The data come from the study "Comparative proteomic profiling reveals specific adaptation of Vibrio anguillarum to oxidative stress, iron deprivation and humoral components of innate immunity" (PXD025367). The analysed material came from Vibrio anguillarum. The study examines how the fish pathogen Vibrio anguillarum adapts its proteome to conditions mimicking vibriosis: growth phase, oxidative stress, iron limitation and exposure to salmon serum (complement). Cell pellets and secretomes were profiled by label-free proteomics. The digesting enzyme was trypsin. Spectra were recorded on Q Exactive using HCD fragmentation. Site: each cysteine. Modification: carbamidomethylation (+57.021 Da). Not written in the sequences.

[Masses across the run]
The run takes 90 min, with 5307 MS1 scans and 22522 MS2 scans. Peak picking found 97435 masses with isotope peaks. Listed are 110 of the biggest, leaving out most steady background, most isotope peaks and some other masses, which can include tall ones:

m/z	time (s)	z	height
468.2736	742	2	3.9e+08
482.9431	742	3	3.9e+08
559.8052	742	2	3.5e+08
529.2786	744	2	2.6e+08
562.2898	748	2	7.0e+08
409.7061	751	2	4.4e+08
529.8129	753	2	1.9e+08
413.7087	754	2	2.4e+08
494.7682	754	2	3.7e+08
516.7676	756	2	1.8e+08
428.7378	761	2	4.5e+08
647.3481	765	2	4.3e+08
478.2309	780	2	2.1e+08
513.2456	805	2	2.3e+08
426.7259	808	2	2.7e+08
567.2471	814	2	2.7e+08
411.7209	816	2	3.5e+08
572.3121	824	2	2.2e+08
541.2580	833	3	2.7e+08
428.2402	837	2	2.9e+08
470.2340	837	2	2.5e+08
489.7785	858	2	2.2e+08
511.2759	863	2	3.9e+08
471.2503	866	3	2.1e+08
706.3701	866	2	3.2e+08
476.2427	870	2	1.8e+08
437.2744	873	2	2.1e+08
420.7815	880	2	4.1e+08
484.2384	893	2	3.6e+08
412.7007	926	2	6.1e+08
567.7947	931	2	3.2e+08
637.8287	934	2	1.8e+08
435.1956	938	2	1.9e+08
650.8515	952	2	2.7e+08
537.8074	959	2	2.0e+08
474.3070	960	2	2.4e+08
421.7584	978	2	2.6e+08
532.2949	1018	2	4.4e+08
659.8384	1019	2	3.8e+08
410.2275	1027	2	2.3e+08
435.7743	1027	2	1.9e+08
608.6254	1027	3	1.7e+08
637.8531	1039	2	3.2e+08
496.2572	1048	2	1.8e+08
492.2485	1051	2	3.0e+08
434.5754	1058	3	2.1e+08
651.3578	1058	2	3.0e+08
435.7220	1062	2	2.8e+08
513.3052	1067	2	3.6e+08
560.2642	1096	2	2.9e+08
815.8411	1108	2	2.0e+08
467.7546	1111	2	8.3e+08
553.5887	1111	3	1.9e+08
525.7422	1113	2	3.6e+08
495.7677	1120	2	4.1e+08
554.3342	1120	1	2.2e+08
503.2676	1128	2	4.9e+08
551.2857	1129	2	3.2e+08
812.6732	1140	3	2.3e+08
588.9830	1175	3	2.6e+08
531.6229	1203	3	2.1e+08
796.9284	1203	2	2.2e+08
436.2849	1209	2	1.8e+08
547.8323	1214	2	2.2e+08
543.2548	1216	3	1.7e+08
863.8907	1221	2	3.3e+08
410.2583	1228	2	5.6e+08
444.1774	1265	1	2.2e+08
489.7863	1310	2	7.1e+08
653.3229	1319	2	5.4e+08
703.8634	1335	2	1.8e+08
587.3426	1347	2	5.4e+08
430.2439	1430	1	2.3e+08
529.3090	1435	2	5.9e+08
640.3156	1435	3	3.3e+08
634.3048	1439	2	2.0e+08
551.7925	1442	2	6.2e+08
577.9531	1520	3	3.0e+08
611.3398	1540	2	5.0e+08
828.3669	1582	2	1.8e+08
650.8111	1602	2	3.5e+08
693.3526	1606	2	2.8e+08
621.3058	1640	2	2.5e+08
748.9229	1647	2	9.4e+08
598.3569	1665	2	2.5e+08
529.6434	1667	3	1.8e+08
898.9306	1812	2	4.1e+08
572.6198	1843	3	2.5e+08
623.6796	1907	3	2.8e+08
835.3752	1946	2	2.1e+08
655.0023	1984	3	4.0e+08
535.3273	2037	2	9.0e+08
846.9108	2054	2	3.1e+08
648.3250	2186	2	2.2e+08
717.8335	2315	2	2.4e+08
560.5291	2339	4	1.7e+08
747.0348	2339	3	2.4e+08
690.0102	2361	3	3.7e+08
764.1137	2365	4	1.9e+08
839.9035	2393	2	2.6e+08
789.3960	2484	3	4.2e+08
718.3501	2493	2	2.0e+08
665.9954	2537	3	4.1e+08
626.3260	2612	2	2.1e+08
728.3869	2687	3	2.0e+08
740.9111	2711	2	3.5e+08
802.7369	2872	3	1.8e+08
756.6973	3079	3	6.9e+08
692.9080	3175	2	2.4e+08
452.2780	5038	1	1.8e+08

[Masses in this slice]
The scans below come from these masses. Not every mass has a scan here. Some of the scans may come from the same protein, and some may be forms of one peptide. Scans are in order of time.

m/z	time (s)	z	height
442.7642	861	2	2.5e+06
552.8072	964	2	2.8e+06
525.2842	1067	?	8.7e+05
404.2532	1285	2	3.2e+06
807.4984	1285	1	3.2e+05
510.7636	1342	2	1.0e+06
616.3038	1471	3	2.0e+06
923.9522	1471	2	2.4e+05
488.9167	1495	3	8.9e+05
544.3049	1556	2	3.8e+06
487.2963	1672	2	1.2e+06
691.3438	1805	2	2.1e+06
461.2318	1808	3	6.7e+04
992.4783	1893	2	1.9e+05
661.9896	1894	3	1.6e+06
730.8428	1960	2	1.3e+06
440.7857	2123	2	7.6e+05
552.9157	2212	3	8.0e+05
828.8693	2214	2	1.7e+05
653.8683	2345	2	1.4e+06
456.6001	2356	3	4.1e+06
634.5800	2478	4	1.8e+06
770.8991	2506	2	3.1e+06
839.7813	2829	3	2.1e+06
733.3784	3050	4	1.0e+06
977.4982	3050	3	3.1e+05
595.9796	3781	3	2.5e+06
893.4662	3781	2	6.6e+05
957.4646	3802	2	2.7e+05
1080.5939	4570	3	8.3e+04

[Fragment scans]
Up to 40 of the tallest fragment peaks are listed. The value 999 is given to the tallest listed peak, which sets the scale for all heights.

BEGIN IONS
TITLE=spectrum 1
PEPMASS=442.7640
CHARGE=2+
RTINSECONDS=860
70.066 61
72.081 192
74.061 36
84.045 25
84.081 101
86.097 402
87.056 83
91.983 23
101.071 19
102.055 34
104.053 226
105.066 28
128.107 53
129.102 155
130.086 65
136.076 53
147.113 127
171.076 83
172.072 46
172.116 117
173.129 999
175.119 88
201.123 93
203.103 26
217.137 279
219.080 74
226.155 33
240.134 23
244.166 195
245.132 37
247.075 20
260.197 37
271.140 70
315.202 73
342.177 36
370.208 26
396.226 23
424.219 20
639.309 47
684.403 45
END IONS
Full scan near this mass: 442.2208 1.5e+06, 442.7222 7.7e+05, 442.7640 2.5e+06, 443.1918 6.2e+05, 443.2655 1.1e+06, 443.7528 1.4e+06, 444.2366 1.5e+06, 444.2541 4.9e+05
Top hit: SIGNVVAPK
Reliability: 0.99
Protein: Isoleucine--tRNA ligase (ileS, A0AAW4AUH7)
Marked peaks: {"147.113": "y1 +K", "244.166": "y2 +P", "315.202": "y3 +A", "684.403": "y7", "201.123": "b2 +SI", "129.102": "y1-H2O", "130.086": "y1-NH3", "226.155": "y2-H2O", "240.134": "b3-H2O", "173.129": "a2", "172.072": "GN internal", "271.140": "GNV internal", "370.208": "GNVV internal", "70.066": "Imm-P", "72.081": "Imm-V", "84.081": "Imm-K-NH3", "86.097": "Imm-L/I", "87.056": "Imm-N"}

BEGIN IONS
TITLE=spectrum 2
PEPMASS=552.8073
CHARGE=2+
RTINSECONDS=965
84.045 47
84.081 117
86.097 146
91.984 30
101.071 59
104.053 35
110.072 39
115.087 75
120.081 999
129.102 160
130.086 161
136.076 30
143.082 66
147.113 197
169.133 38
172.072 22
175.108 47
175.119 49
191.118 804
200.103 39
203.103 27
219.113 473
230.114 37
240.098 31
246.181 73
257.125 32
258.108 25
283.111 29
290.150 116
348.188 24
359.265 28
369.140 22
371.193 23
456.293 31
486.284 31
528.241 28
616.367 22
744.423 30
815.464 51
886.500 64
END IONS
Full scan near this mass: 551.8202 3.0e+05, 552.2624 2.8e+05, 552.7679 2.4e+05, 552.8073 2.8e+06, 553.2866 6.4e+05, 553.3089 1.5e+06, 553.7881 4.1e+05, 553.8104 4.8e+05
Top hit: AFAAQQEIVK
Reliability: 0.99
Protein: Isoleucine--tRNA ligase (ileS, A0AAW4AUH7)
Marked peaks: {"147.113": "y1 +K", "246.181": "y2 +V", "359.265": "y3 +I", "616.367": "y5 +QE", "744.423": "y6 +Q", "815.464": "y7 +A", "886.500": "y8 +A", "219.113": "b2 +AF", "290.150": "b3 +A", "129.102": "y1-H2O", "130.086": "y1-NH3", "191.118": "a2", "115.087": "AA-CO internal", "143.082": "AA internal", "200.103": "AQ internal", "230.114": "QE-CO internal", "240.098": "QE-H2O internal", "257.125": "QQ internal", "258.108": "QE internal", "371.193": "QEI internal", "84.045": "Imm-E-H2O", "84.081": "Imm-K-NH3", "86.097": "Imm-L/I", "101.071": "Imm-Q", "120.081": "Imm-F"}

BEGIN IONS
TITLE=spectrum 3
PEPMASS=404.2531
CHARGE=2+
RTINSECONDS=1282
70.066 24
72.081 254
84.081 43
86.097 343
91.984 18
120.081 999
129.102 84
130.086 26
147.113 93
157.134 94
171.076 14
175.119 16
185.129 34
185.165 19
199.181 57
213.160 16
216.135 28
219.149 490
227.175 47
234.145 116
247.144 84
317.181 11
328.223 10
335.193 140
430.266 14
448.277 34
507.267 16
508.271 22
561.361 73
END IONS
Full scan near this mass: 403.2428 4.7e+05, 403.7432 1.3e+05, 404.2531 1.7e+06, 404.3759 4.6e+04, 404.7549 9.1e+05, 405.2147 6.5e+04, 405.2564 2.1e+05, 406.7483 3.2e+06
Top hit: FVLLTSK
Reliability: 0.99
Protein: Isoleucine--tRNA ligase (ileS, A0AAW4AUH7)
Marked peaks: {"147.113": "y1 +K", "234.145": "y2 +S", "335.193": "y3 +T", "448.277": "y4 +L", "561.361": "y5 +L", "247.144": "b2 +FV", "129.102": "y1-H2O", "130.086": "y1-NH3", "216.135": "y2-H2O", "317.181": "y3-H2O", "430.266": "y4-H2O", "219.149": "a2", "185.165": "VL-CO internal", "199.181": "LL-CO internal", "213.160": "VL internal", "227.175": "LL internal", "328.223": "LLT internal", "72.081": "Imm-V", "84.081": "Imm-K-NH3", "86.097": "Imm-L/I", "120.081": "Imm-F"}

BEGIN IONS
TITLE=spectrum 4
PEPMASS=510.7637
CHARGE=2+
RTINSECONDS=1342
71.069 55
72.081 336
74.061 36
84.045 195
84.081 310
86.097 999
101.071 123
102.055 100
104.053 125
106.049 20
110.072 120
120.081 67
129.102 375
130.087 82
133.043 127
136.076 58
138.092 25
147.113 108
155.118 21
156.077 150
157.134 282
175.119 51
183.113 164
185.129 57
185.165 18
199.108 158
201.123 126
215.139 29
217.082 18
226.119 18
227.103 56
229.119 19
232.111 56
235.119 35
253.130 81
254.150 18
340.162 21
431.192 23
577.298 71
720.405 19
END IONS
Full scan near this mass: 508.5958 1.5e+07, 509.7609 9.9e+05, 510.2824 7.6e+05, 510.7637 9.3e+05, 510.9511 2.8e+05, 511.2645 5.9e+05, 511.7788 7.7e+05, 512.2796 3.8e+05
Top hit: ALCVPFGEK
Reliability: 0.40
Protein: Oxygen-dependent coproporphyrinogen-III oxidase (hemF, A0ABR9Z6U5), if the peptide is right
Marked peaks: {"147.113": "y1 +K", "577.298": "y5", "185.129": "b2 +AL", "129.102": "y1-H2O", "130.087": "y1-NH3", "232.111": "y4-NH3 2+", "157.134": "a2", "431.192": "PFGE internal", "72.081": "Imm-V", "84.045": "Imm-E-H2O", "84.081": "Imm-K-NH3", "86.097": "Imm-L/I", "102.055": "Imm-E", "120.081": "Imm-F", "133.043": "Imm-C(cam)"}

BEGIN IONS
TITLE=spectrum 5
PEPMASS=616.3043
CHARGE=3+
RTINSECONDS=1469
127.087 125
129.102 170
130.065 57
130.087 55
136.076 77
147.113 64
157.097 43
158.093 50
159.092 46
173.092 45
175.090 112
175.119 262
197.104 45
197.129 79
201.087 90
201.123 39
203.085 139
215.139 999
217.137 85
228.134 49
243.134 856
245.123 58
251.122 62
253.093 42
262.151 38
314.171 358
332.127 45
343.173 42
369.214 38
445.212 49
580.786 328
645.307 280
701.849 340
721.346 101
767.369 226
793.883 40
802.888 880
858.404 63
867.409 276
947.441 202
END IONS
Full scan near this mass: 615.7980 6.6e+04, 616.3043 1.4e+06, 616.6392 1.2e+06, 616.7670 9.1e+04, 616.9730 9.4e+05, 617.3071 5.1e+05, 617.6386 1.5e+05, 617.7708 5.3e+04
Top hit: IEAMIEGRPEWCISR
Reliability: 0.99
Protein: Isoleucine--tRNA ligase (ileS, A0AAW4AUH7)
Marked peaks: {"175.119": "y1 +R", "262.151": "y2 +S", "721.346": "y5 +WCI", "947.441": "y7 +PE", "580.786": "y9 2+ +GR", "645.307": "y10 2+ +E", "701.849": "y11 2+ +I", "767.369": "y12 2+ +M", "802.888": "y13 2+ +A", "867.409": "y14 2+ +E", "243.134": "b2 +IE", "314.171": "b3 +A", "445.212": "b4 +M", "158.093": "y1-NH3", "245.123": "y2-NH3", "793.883": "y13-H2O 2+", "858.404": "y14-H2O 2+", "215.139": "a2", "173.092": "EA-CO internal", "175.090": "AM-CO internal", "201.087": "EA internal", "201.123": "IS internal", "203.085": "AM internal", "332.127": "EAM internal", "343.173": "EGR internal", "159.092": "Imm-W"}

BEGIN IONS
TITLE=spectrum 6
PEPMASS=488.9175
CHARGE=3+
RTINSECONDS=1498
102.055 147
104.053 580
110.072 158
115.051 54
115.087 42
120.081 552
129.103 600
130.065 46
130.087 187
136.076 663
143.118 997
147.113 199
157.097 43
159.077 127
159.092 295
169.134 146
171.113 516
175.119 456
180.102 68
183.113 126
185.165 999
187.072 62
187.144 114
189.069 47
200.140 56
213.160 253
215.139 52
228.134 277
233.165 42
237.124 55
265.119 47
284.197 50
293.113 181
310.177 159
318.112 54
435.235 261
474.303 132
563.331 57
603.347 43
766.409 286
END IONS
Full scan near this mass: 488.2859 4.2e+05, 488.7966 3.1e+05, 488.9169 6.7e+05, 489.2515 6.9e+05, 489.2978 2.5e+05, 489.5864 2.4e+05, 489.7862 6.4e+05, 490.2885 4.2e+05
Top hit: LGIMGEWDKPYR
Reliability: 0.90
Protein: Isoleucine--tRNA ligase (ileS, A0AAW4AUH7)
Marked peaks: {"175.119": "y1 +R", "435.235": "y3 +PY", "563.331": "y4 +K", "171.113": "b2 +LG", "284.197": "b3 +I", "143.118": "a2", "159.077": "GE-CO internal", "187.072": "GE internal", "189.069": "MG internal", "318.112": "MGE internal", "102.055": "Imm-E", "104.053": "Imm-M", "136.076": "Imm-Y", "159.092": "Imm-W"}

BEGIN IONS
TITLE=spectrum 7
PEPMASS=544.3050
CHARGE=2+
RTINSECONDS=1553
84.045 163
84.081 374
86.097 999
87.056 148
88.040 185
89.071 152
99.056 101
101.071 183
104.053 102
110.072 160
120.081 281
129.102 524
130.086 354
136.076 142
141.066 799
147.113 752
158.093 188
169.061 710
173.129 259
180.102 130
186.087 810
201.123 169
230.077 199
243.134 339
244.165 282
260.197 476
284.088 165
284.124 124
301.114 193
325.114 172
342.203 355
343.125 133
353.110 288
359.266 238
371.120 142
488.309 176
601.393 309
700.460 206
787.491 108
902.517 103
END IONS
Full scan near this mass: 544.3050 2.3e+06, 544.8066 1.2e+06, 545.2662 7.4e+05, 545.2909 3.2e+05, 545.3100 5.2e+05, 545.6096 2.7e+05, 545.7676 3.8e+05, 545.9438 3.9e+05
Top hit: ANDSVLEVLK
Reliability: 0.99
Protein: Isoleucine--tRNA ligase (ileS, A0AAW4AUH7)
Marked peaks: {"147.113": "y1 +K", "260.197": "y2 +L", "359.266": "y3 +V", "488.309": "y4 +E", "601.393": "y5 +L", "700.460": "y6 +V", "787.491": "y7 +S", "902.517": "y8 +D", "186.087": "b2 +AN", "301.114": "b3 +D", "129.102": "y1-H2O", "130.086": "y1-NH3", "169.061": "b2-NH3", "284.088": "b3-NH3", "371.120": "b4-NH3", "158.093": "a2", "230.077": "ND internal", "243.134": "LE internal", "342.203": "VLE internal", "84.045": "Imm-E-H2O", "84.081": "Imm-K-NH3", "86.097": "Imm-L/I", "87.056": "Imm-N", "88.040": "Imm-D"}

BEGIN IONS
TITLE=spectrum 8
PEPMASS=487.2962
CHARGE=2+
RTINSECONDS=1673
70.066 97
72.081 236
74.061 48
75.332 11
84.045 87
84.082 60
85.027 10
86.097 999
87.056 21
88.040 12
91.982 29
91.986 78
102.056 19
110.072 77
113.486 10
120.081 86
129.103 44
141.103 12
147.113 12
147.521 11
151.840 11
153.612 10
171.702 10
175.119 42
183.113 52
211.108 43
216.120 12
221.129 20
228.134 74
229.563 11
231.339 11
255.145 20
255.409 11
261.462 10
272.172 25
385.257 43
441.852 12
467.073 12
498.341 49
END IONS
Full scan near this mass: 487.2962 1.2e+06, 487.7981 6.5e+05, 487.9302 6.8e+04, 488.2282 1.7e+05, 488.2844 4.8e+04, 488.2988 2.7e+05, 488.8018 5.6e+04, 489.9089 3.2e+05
Top hit: LNTFLLPR
Reliability: 0.98
Protein: Oxygen-dependent coproporphyrinogen-III oxidase (hemF, A0ABR9Z6U5)
Marked peaks: {"175.119": "y1 +R", "272.172": "y2 +P", "385.257": "y3 +L", "498.341": "y4 +L", "228.134": "b2 +LN", "255.145": "y2-NH3", "211.108": "b2-NH3", "70.066": "Imm-P", "74.061": "Imm-T", "86.097": "Imm-L/I", "87.056": "Imm-N", "120.081": "Imm-F"}

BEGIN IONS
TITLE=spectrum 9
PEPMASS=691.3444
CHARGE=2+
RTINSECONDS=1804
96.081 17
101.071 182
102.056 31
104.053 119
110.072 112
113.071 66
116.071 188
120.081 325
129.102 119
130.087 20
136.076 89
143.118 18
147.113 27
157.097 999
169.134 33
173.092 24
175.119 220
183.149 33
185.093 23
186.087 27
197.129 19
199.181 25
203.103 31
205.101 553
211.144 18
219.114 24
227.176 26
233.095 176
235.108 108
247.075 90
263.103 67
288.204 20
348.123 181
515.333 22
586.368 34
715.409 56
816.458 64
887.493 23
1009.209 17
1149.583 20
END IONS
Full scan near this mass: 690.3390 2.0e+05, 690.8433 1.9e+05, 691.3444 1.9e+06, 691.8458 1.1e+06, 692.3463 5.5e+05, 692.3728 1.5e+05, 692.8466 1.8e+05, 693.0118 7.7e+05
Top hit: TMDFATEANIIR
Reliability: 0.99
Protein: Isoleucine--tRNA ligase (ileS, A0AAW4AUH7)
Marked peaks: {"175.119": "y1 +R", "288.204": "y2 +I", "515.333": "y4 +NI", "586.368": "y5 +A", "715.409": "y6 +E", "816.458": "y7 +T", "887.493": "y8 +A", "1149.583": "y10 +DF", "233.095": "b2 +TM", "348.123": "b3 +D", "205.101": "a2", "173.092": "AT internal", "186.087": "AN internal", "199.181": "II-CO internal", "219.114": "FA internal", "227.176": "II internal", "235.108": "DF-CO internal", "247.075": "MD internal", "263.103": "DF internal", "102.056": "Imm-E", "104.053": "Imm-M", "120.081": "Imm-F"}

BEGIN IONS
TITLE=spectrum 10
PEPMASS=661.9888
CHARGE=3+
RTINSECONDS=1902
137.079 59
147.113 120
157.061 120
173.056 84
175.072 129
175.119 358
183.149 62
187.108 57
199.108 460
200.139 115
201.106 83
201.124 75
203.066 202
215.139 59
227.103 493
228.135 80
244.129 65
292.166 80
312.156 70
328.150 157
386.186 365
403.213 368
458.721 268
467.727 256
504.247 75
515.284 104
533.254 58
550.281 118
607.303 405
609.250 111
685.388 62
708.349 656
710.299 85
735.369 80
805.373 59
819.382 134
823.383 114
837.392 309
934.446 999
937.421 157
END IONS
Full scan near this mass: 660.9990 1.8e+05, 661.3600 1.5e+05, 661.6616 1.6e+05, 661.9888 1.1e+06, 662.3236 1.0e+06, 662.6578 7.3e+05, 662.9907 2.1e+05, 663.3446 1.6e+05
Top hit: SDYKDTLNLPETGFPMR
Reliability: 0.99
Protein: Isoleucine--tRNA ligase (ileS, A0AAW4AUH7)
Marked peaks: {"175.119": "y1 +R", "403.213": "y3 +PM", "550.281": "y4 +F", "607.303": "y5 +G", "708.349": "y6 +T", "837.392": "y7 +E", "934.446": "y8 +P", "467.727": "y8 2+", "203.066": "b2 +SD", "609.250": "b5 +YKD", "710.299": "b6 +T", "823.383": "b7 +L", "937.421": "b8 +N", "386.186": "y3-NH3", "533.254": "y4-NH3", "819.382": "y7-H2O", "458.721": "y8-H2O 2+", "805.373": "b7-H2O", "175.072": "a2", "199.108": "PE-CO internal", "200.139": "LN-CO internal", "215.139": "TL internal", "227.103": "PE internal", "228.135": "LN internal", "244.129": "KD internal", "292.166": "YK internal", "328.150": "PET internal"}

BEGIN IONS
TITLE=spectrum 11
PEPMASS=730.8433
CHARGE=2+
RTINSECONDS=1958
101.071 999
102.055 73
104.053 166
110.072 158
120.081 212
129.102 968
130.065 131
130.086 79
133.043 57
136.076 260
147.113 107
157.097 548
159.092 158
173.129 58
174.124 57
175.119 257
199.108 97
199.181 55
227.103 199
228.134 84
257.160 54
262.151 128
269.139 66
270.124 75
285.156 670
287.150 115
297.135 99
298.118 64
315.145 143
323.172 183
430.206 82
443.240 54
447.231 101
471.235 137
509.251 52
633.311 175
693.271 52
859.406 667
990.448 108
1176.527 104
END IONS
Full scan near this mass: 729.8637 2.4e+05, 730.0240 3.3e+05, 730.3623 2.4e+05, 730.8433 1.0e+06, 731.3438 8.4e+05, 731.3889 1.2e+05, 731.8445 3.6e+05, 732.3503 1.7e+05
Top hit: GVQWMPEWGQSR
Reliability: 0.99
Protein: Isoleucine--tRNA ligase (ileS, A0AAW4AUH7)
Marked peaks: {"175.119": "y1 +R", "262.151": "y2 +S", "447.231": "y4 +GQ", "633.311": "y5 +W", "859.406": "y7 +PE", "430.206": "y7 2+", "990.448": "y8 +M", "1176.527": "y9 +W", "157.097": "b2 +GV", "285.156": "b3 +Q", "471.235": "b4 +W", "129.102": "a2", "257.160": "a3", "443.240": "a4", "199.108": "PE-CO internal", "227.103": "PE internal", "228.134": "VQ internal", "287.150": "QW-CO internal", "315.145": "QW internal", "101.071": "Imm-Q", "102.055": "Imm-E", "104.053": "Imm-M", "159.092": "Imm-W"}

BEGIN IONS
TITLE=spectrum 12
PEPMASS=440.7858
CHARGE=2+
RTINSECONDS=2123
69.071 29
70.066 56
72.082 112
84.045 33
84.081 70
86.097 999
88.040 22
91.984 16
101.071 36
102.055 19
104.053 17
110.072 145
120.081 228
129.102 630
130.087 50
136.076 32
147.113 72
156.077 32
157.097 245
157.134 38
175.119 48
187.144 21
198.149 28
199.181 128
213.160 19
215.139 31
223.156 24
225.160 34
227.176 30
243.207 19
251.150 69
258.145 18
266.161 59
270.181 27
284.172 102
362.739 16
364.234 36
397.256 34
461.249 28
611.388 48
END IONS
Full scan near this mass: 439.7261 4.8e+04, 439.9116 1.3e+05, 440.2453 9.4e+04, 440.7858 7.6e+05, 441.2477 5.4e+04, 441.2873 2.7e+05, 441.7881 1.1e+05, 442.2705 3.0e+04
Top hit: (carb)-IITILHK
Reliability: 0.90
Protein: 4-hydroxythreonine-4-phosphate dehydrogenase (pdxA, A0A289G983)
Marked peaks: {"147.113": "y1 +K", "284.172": "y2 +H", "397.256": "y3 +L", "611.388": "y5 +TI", "362.739": "y6 2+ +I", "157.097": "b1 +(carb)-I", "270.181": "b2 +I", "130.087": "y1-NH3", "266.161": "y2-H2O", "129.102": "a1", "187.144": "IT-CO internal", "199.181": "IL-CO internal", "215.139": "IT internal", "223.156": "LH-CO internal", "227.176": "IL internal", "251.150": "LH internal", "364.234": "ILH internal", "84.081": "Imm-K-NH3", "86.097": "Imm-L/I", "110.072": "Imm-H"}

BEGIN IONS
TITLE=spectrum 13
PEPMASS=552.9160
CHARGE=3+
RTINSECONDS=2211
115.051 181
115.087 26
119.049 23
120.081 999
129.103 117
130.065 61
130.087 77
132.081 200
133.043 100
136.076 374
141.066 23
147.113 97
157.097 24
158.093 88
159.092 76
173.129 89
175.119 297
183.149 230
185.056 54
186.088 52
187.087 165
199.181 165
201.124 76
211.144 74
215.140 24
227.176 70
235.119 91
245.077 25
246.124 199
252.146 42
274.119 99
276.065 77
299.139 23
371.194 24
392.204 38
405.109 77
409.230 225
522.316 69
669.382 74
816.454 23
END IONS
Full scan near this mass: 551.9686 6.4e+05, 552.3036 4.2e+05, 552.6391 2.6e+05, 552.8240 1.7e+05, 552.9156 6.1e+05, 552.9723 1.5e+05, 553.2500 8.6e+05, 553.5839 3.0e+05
Top hit: SWCDEYFFLPHR
Reliability: 0.99
Protein: Oxygen-dependent coproporphyrinogen-III oxidase (hemF, A0ABR9Z6U5)
Marked peaks: {"175.119": "y1 +R", "409.230": "y3 +PH", "522.316": "y4 +L", "669.382": "y5 +F", "816.454": "y6 +F", "274.119": "b2 +SW", "158.093": "y1-NH3", "392.204": "y3-NH3", "246.124": "a2", "183.149": "LP-CO internal", "211.144": "LP internal", "235.119": "PH internal", "245.077": "DE internal", "276.065": "CD internal", "405.109": "CDE internal", "120.081": "Imm-F", "133.043": "Imm-C(cam)", "136.076": "Imm-Y", "159.092": "Imm-W"}

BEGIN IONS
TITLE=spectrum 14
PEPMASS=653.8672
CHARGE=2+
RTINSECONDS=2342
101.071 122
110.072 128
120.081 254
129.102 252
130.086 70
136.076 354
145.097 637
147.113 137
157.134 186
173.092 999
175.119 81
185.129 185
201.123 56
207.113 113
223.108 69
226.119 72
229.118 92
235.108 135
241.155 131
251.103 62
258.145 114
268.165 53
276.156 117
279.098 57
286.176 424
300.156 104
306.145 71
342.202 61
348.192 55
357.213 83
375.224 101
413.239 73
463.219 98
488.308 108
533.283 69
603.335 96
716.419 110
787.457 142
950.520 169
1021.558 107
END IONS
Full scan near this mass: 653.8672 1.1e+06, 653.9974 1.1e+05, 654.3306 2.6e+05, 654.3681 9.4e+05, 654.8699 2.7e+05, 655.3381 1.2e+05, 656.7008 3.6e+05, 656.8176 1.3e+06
Top hit: TALAYAIDLVEK
Reliability: 0.99
Protein: 4-hydroxythreonine-4-phosphate dehydrogenase (pdxA, A0A289G983)
Marked peaks: {"147.113": "y1 +K", "276.156": "y2 +E", "375.224": "y3 +V", "488.308": "y4 +L", "603.335": "y5 +D", "716.419": "y6 +I", "787.457": "y7 +A", "950.520": "y8 +Y", "1021.558": "y9 +A", "173.092": "b2 +TA", "286.176": "b3 +L", "357.213": "b4 +A", "129.102": "y1-H2O", "130.086": "y1-NH3", "258.145": "y2-H2O", "268.165": "b3-H2O", "145.097": "a2", "157.134": "AL-CO internal", "185.129": "AL internal", "201.123": "ID-CO internal", "207.113": "AY-CO internal", "229.118": "ID internal", "235.108": "AY internal", "300.156": "AID internal", "306.145": "AYA internal", "342.202": "IDL internal", "348.192": "LAY internal", "413.239": "AIDL internal", "463.219": "YAID internal", "136.076": "Imm-Y"}

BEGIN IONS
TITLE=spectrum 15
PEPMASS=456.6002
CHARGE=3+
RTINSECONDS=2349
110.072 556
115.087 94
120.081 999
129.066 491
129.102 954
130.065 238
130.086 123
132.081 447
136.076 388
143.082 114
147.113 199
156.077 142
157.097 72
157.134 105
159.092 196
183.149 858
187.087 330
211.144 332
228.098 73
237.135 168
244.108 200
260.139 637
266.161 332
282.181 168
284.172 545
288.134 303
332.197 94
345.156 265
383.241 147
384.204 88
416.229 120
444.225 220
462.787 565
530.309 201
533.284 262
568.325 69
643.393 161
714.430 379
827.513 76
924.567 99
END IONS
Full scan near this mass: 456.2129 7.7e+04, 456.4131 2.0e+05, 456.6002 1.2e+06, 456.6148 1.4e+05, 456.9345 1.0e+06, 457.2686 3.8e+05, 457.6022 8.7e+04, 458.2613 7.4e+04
Top hit: TWGVPIALFVHK
Reliability: 0.99
Protein: Isoleucine--tRNA ligase (ileS, A0AAW4AUH7)
Marked peaks: {"147.113": "y1 +K", "284.172": "y2 +H", "383.241": "y3 +V", "530.309": "y4 +F", "643.393": "y5 +L", "714.430": "y6 +A", "827.513": "y7 +I", "924.567": "y8 +P", "462.787": "y8 2+", "288.134": "b2 +TW", "345.156": "b3 +G", "444.225": "b4 +V", "129.102": "y1-H2O", "130.086": "y1-NH3", "266.161": "y2-H2O", "260.139": "a2", "416.229": "a4", "157.097": "GV internal", "183.149": "PI-CO internal", "211.144": "PI internal", "237.135": "VH internal", "244.108": "WG internal", "282.181": "PIA internal", "332.197": "ALF internal", "384.204": "FVH internal", "110.072": "Imm-H", "120.081": "Imm-F", "159.092": "Imm-W"}

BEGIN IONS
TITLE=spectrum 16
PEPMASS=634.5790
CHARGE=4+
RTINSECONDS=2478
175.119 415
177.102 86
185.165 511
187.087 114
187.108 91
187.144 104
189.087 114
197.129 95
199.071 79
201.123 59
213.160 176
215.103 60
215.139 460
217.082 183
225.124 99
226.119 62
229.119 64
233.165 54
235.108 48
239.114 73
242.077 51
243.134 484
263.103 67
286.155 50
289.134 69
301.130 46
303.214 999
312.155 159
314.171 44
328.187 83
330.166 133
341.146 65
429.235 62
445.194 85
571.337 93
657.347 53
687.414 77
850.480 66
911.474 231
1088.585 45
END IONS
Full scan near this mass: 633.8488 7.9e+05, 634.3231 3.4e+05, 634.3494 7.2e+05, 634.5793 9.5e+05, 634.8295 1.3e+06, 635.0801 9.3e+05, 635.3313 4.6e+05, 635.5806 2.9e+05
Top hit: VLDTLDVWFDSGVTHYAVVDKR
Reliability: 0.90
Protein: Isoleucine--tRNA ligase (ileS, A0AAW4AUH7)
Marked peaks: {"175.119": "y1 +R", "303.214": "y2 +K", "687.414": "y6", "850.480": "y7 +Y", "1088.585": "y9 +TH", "213.160": "b2 +VL", "328.187": "b3 +D", "429.235": "b4 +T", "657.347": "b6 +LD", "185.165": "a2", "187.108": "DV-CO internal", "187.144": "TL-CO internal", "189.087": "DT-CO internal", "197.129": "TL-H2O internal", "199.071": "DT-H2O internal", "201.123": "VT internal", "215.103": "DV internal", "215.139": "TL internal", "217.082": "DT internal", "229.119": "LD internal", "235.108": "YA internal", "239.114": "TH internal", "263.103": "FD internal", "286.155": "VW internal", "301.130": "HY internal", "312.155": "LDT-H2O internal", "314.171": "VVD internal", "330.166": "LDT internal", "445.194": "DTLD internal"}

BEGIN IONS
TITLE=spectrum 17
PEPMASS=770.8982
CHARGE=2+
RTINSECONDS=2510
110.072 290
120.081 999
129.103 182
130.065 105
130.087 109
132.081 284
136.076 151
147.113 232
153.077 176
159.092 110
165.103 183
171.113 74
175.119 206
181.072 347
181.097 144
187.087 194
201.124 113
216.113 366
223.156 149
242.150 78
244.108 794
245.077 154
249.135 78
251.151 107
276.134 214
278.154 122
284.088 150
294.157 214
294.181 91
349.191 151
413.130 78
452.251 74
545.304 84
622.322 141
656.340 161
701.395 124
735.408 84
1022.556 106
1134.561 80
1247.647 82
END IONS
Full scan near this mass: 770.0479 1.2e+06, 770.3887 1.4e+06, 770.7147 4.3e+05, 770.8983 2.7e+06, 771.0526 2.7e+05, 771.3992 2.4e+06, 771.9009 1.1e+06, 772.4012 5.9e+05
Top hit: GWFQSSLISSVAMK
Reliability: 0.99
Protein: Isoleucine--tRNA ligase (ileS, A0AAW4AUH7)
Marked peaks: {"147.113": "y1 +K", "278.154": "y2 +M", "349.191": "y3 +A", "622.322": "y6 +SSV", "735.408": "y7 +I", "1022.556": "y10 +SSL", "244.108": "b2 +GW", "129.103": "y1-H2O", "130.087": "y1-NH3", "216.113": "a2", "171.113": "VA internal", "201.124": "SL internal", "276.134": "FQ internal", "120.081": "Imm-F", "159.092": "Imm-W"}

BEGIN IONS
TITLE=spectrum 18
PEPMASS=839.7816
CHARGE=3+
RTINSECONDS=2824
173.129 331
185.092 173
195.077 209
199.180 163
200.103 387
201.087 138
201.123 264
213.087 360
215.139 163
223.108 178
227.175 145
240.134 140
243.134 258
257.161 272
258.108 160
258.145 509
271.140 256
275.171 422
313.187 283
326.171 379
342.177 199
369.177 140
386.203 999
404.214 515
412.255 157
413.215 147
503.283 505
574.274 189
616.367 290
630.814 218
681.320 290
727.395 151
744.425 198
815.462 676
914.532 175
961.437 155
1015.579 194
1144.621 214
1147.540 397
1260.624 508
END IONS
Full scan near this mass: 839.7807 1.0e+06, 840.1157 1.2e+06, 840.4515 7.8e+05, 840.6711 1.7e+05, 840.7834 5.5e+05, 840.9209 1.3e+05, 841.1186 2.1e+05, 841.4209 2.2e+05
Top hit: ETAELHPNSPALIETVAQLVEQK
Reliability: 0.99
Protein: Isoleucine--tRNA ligase (ileS, A0AAW4AUH7)
Marked peaks: {"275.171": "y2 +QK", "404.214": "y3 +E", "503.283": "y4 +V", "616.367": "y5 +L", "744.425": "y6 +Q", "815.462": "y7 +A", "914.532": "y8 +V", "1015.579": "y9 +T", "1144.621": "y10 +E", "681.320": "b6", "1147.540": "b11", "574.274": "b11 2+", "1260.624": "b12 +L", "630.814": "b12 2+", "257.161": "y2-H2O", "258.145": "y2-NH3", "386.203": "y3-H2O", "727.395": "y6-NH3", "213.087": "b2-H2O", "961.437": "b9-H2O", "173.129": "TV-CO internal", "185.092": "SP internal", "199.180": "LI-CO internal", "200.103": "AQ internal", "201.087": "AE internal", "201.123": "TV internal", "215.139": "EL-CO internal", "227.175": "LI internal", "243.134": "EL internal", "258.108": "EQ internal", "313.187": "AQL internal", "412.255": "VAQL internal"}

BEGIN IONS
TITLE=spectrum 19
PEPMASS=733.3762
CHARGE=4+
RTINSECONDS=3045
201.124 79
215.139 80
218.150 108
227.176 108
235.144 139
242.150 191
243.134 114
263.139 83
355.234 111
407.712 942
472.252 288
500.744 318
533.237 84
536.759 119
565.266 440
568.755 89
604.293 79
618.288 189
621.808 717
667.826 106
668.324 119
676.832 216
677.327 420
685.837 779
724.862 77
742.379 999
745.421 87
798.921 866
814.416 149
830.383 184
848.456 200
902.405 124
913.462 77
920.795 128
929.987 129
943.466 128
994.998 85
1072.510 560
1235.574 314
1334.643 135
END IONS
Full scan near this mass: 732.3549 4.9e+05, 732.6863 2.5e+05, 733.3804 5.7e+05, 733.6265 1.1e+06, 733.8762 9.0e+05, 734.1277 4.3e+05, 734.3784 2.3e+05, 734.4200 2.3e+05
Top hit: AVCLRDDLEYVLLQIEADGERPAER
Reliability: 0.99
Protein: Isoleucine--tRNA ligase (ileS, A0AAW4AUH7)
Marked peaks: {"472.252": "y4", "814.416": "y7 +GER", "407.712": "y7 2+", "500.744": "y9 2+ +AD", "565.266": "y10 2+ +E", "621.808": "y11 2+ +I", "685.837": "y12 2+ +Q", "742.379": "y13 2+ +L", "798.921": "y14 2+ +L", "848.456": "y15 2+ +V", "929.987": "y16 2+ +Y", "920.795": "y23 3+", "830.383": "b7", "943.466": "b8 +L", "1072.510": "b9 +E", "536.759": "b9 2+", "1235.574": "b10 +Y", "618.288": "b10 2+", "1334.643": "b11 +V", "667.826": "b11 2+", "676.832": "y12-H2O 2+", "677.327": "y12-NH3 2+", "215.139": "LE-CO internal", "227.176": "LL internal", "235.144": "YV-CO internal", "242.150": "LQ internal", "243.134": "LE internal", "263.139": "YV internal", "355.234": "LLQ internal", "668.324": "b11 2+ M+1"}

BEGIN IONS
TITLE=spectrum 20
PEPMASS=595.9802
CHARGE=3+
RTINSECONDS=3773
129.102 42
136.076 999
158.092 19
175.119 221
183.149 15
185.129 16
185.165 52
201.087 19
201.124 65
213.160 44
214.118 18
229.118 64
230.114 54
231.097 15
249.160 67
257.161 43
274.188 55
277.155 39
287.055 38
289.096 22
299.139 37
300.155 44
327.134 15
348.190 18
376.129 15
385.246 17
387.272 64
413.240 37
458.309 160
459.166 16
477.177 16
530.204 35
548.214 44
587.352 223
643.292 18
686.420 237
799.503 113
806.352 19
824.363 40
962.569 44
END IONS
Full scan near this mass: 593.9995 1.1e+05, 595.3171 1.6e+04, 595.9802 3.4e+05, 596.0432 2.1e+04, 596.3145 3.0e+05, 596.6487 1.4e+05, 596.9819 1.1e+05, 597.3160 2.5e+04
Top hit: SCQTALYYIVEALVR
Reliability: 0.99
Protein: Isoleucine--tRNA ligase (ileS, A0AAW4AUH7)
Marked peaks: {"175.119": "y1 +R", "274.188": "y2 +V", "387.272": "y3 +L", "458.309": "y4 +A", "587.352": "y5 +E", "686.420": "y6 +V", "799.503": "y7 +I", "962.569": "y8 +Y", "376.129": "b3 +SCQ", "477.177": "b4 +T", "548.214": "b5 +A", "824.363": "b7 +LY", "158.092": "y1-NH3", "257.161": "y2-NH3", "459.166": "b4-H2O", "530.204": "b5-H2O", "643.292": "b6-H2O", "806.352": "b7-H2O", "185.129": "AL internal", "185.165": "IV-CO internal", "201.087": "EA internal", "201.124": "VE-CO internal", "213.160": "IV internal", "229.118": "VE internal", "230.114": "QT internal", "249.160": "LY-CO internal", "277.155": "LY internal", "289.096": "CQ internal", "299.139": "YY-CO internal", "300.155": "VEA internal", "327.134": "YY internal", "348.190": "ALY internal", "413.240": "IVEA internal", "136.076": "Imm-Y"}

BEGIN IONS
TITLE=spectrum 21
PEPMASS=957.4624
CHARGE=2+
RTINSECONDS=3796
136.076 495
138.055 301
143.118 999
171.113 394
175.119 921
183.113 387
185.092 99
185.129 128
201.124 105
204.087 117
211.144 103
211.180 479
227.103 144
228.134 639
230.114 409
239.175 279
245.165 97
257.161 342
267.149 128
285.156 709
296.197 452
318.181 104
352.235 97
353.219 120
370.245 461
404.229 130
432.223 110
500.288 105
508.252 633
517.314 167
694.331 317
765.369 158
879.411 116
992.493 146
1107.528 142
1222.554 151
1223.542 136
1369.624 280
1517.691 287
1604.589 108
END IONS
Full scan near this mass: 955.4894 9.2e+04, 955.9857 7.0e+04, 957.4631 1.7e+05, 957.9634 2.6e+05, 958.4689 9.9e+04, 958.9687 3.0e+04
Top hit: GIGGLFFDDLNAWGFER
Reliability: 0.99
Protein: Oxygen-dependent coproporphyrinogen-III oxidase (hemF, A0ABR9Z6U5)
Marked peaks: {"175.119": "y1 +R", "508.252": "y4 +GFE", "694.331": "y5 +W", "765.369": "y6 +A", "879.411": "y7 +N", "992.493": "y8 +L", "1107.528": "y9 +D", "1222.554": "y10 +D", "1369.624": "y11 +F", "171.113": "b2 +GI", "228.134": "b3 +G", "285.156": "b4 +G", "143.118": "a2", "257.161": "a4", "318.181": "GLF internal"}

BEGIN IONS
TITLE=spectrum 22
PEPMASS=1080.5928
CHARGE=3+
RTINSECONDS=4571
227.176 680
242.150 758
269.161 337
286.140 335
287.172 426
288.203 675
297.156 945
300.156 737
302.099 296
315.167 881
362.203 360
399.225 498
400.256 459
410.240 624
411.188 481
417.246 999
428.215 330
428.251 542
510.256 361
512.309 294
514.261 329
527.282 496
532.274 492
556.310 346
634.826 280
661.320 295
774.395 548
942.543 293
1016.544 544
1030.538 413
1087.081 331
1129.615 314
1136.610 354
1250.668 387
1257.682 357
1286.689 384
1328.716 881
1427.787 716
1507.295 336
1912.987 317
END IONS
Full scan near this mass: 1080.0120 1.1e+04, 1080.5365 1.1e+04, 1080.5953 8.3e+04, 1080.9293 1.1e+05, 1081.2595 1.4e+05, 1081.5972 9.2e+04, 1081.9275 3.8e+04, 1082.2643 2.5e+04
Top hit: IIGGSLQAEVVLFADDALVAQLNKLEDELR
Reliability: 0.99
Protein: Isoleucine--tRNA ligase (ileS, A0AAW4AUH7)
Marked peaks: {"288.203": "y2 +LR", "417.246": "y3 +E", "532.274": "y4 +D", "661.320": "y5 +E", "774.395": "y6 +L", "1016.544": "y8 +NK", "1129.615": "y9 +L", "1257.682": "y10 +Q", "1328.716": "y11 +A", "1427.787": "y12 +V", "1912.987": "y17", "1030.538": "y18 2+ +F", "1087.081": "y19 2+ +L", "1136.610": "y20 2+ +V", "1250.668": "y22 2+ +EV", "1507.295": "y28 2+", "227.176": "b2 +II", "428.251": "b5 +GGS", "514.261": "y4-H2O", "556.310": "y9-H2O 2+", "410.240": "b5-H2O", "400.256": "a5", "242.150": "LQ internal", "300.156": "AEV internal", "302.099": "ADD internal", "315.167": "IGGS internal", "399.225": "AEVV internal", "428.215": "QAEV internal"}

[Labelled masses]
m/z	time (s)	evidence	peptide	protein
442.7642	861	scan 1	SIGNVVAPK	ileS
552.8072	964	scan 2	AFAAQQEIVK	ileS
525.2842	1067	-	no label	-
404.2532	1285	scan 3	FVLLTSK	ileS
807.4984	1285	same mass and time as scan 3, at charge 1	FVLLTSK	ileS
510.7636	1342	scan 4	ALCVPFGEK (only a guess)	hemF, if the peptide is right
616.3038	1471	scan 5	IEAMIEGRPEWCISR	ileS
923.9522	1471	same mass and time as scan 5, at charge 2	IEAMIEGRPEWCISR	ileS
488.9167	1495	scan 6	LGIMGEWDKPYR	ileS
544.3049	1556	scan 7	ANDSVLEVLK	ileS
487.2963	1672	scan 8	LNTFLLPR	hemF
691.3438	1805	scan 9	TMDFATEANIIR	ileS
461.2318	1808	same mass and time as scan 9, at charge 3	TMDFATEANIIR	ileS
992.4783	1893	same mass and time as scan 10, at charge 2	SDYKDTLNLPETGFPMR	ileS
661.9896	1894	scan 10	SDYKDTLNLPETGFPMR	ileS
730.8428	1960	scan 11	GVQWMPEWGQSR	ileS
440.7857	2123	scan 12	(carb)-IITILHK	pdxA
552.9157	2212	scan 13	SWCDEYFFLPHR	hemF
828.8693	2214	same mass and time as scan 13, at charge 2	SWCDEYFFLPHR	hemF
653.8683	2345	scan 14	TALAYAIDLVEK	pdxA
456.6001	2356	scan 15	TWGVPIALFVHK	ileS
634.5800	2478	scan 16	VLDTLDVWFDSGVTHYAVVDKR	ileS
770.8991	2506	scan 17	GWFQSSLISSVAMK	ileS
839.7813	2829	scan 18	ETAELHPNSPALIETVAQLVEQK	ileS
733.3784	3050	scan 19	AVCLRDDLEYVLLQIEADGERPAER	ileS
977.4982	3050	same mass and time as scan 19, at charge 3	AVCLRDDLEYVLLQIEADGERPAER	ileS
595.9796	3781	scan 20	SCQTALYYIVEALVR	ileS
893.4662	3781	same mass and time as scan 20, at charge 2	SCQTALYYIVEALVR	ileS
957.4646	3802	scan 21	GIGGLFFDDLNAWGFER	hemF
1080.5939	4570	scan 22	IIGGSLQAEVVLFADDALVAQLNKLEDELR	ileS

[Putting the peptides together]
- Scans 1, 2, 3, 5, 6, 7, 9, 10, 11, 15, 16, 17, 18, 19, 20 and 22: 16 peptides of Isoleucine--tRNA ligase (ileS, A0AAW4AUH7). These scans cover residues 2-18, 144-167, 255-279, 387-396, 448-474, 477-511, 536-557, 577-590, 615-623, 701-710, 756-770 and 846-882 of its 952 residues.
- Scans 8, 13 and 21: 3 peptides of Oxygen-dependent coproporphyrinogen-III oxidase (hemF, A0ABR9Z6U5). These scans cover residues 171-182, 187-203 and 295-302 of its 304 residues. Scan 4 may belong here too.
- Scans 12 and 14: 2 peptides of 4-hydroxythreonine-4-phosphate dehydrogenase (pdxA, A0A289G983). These scans cover residues 183-189 and 316-327 of its 330 residues.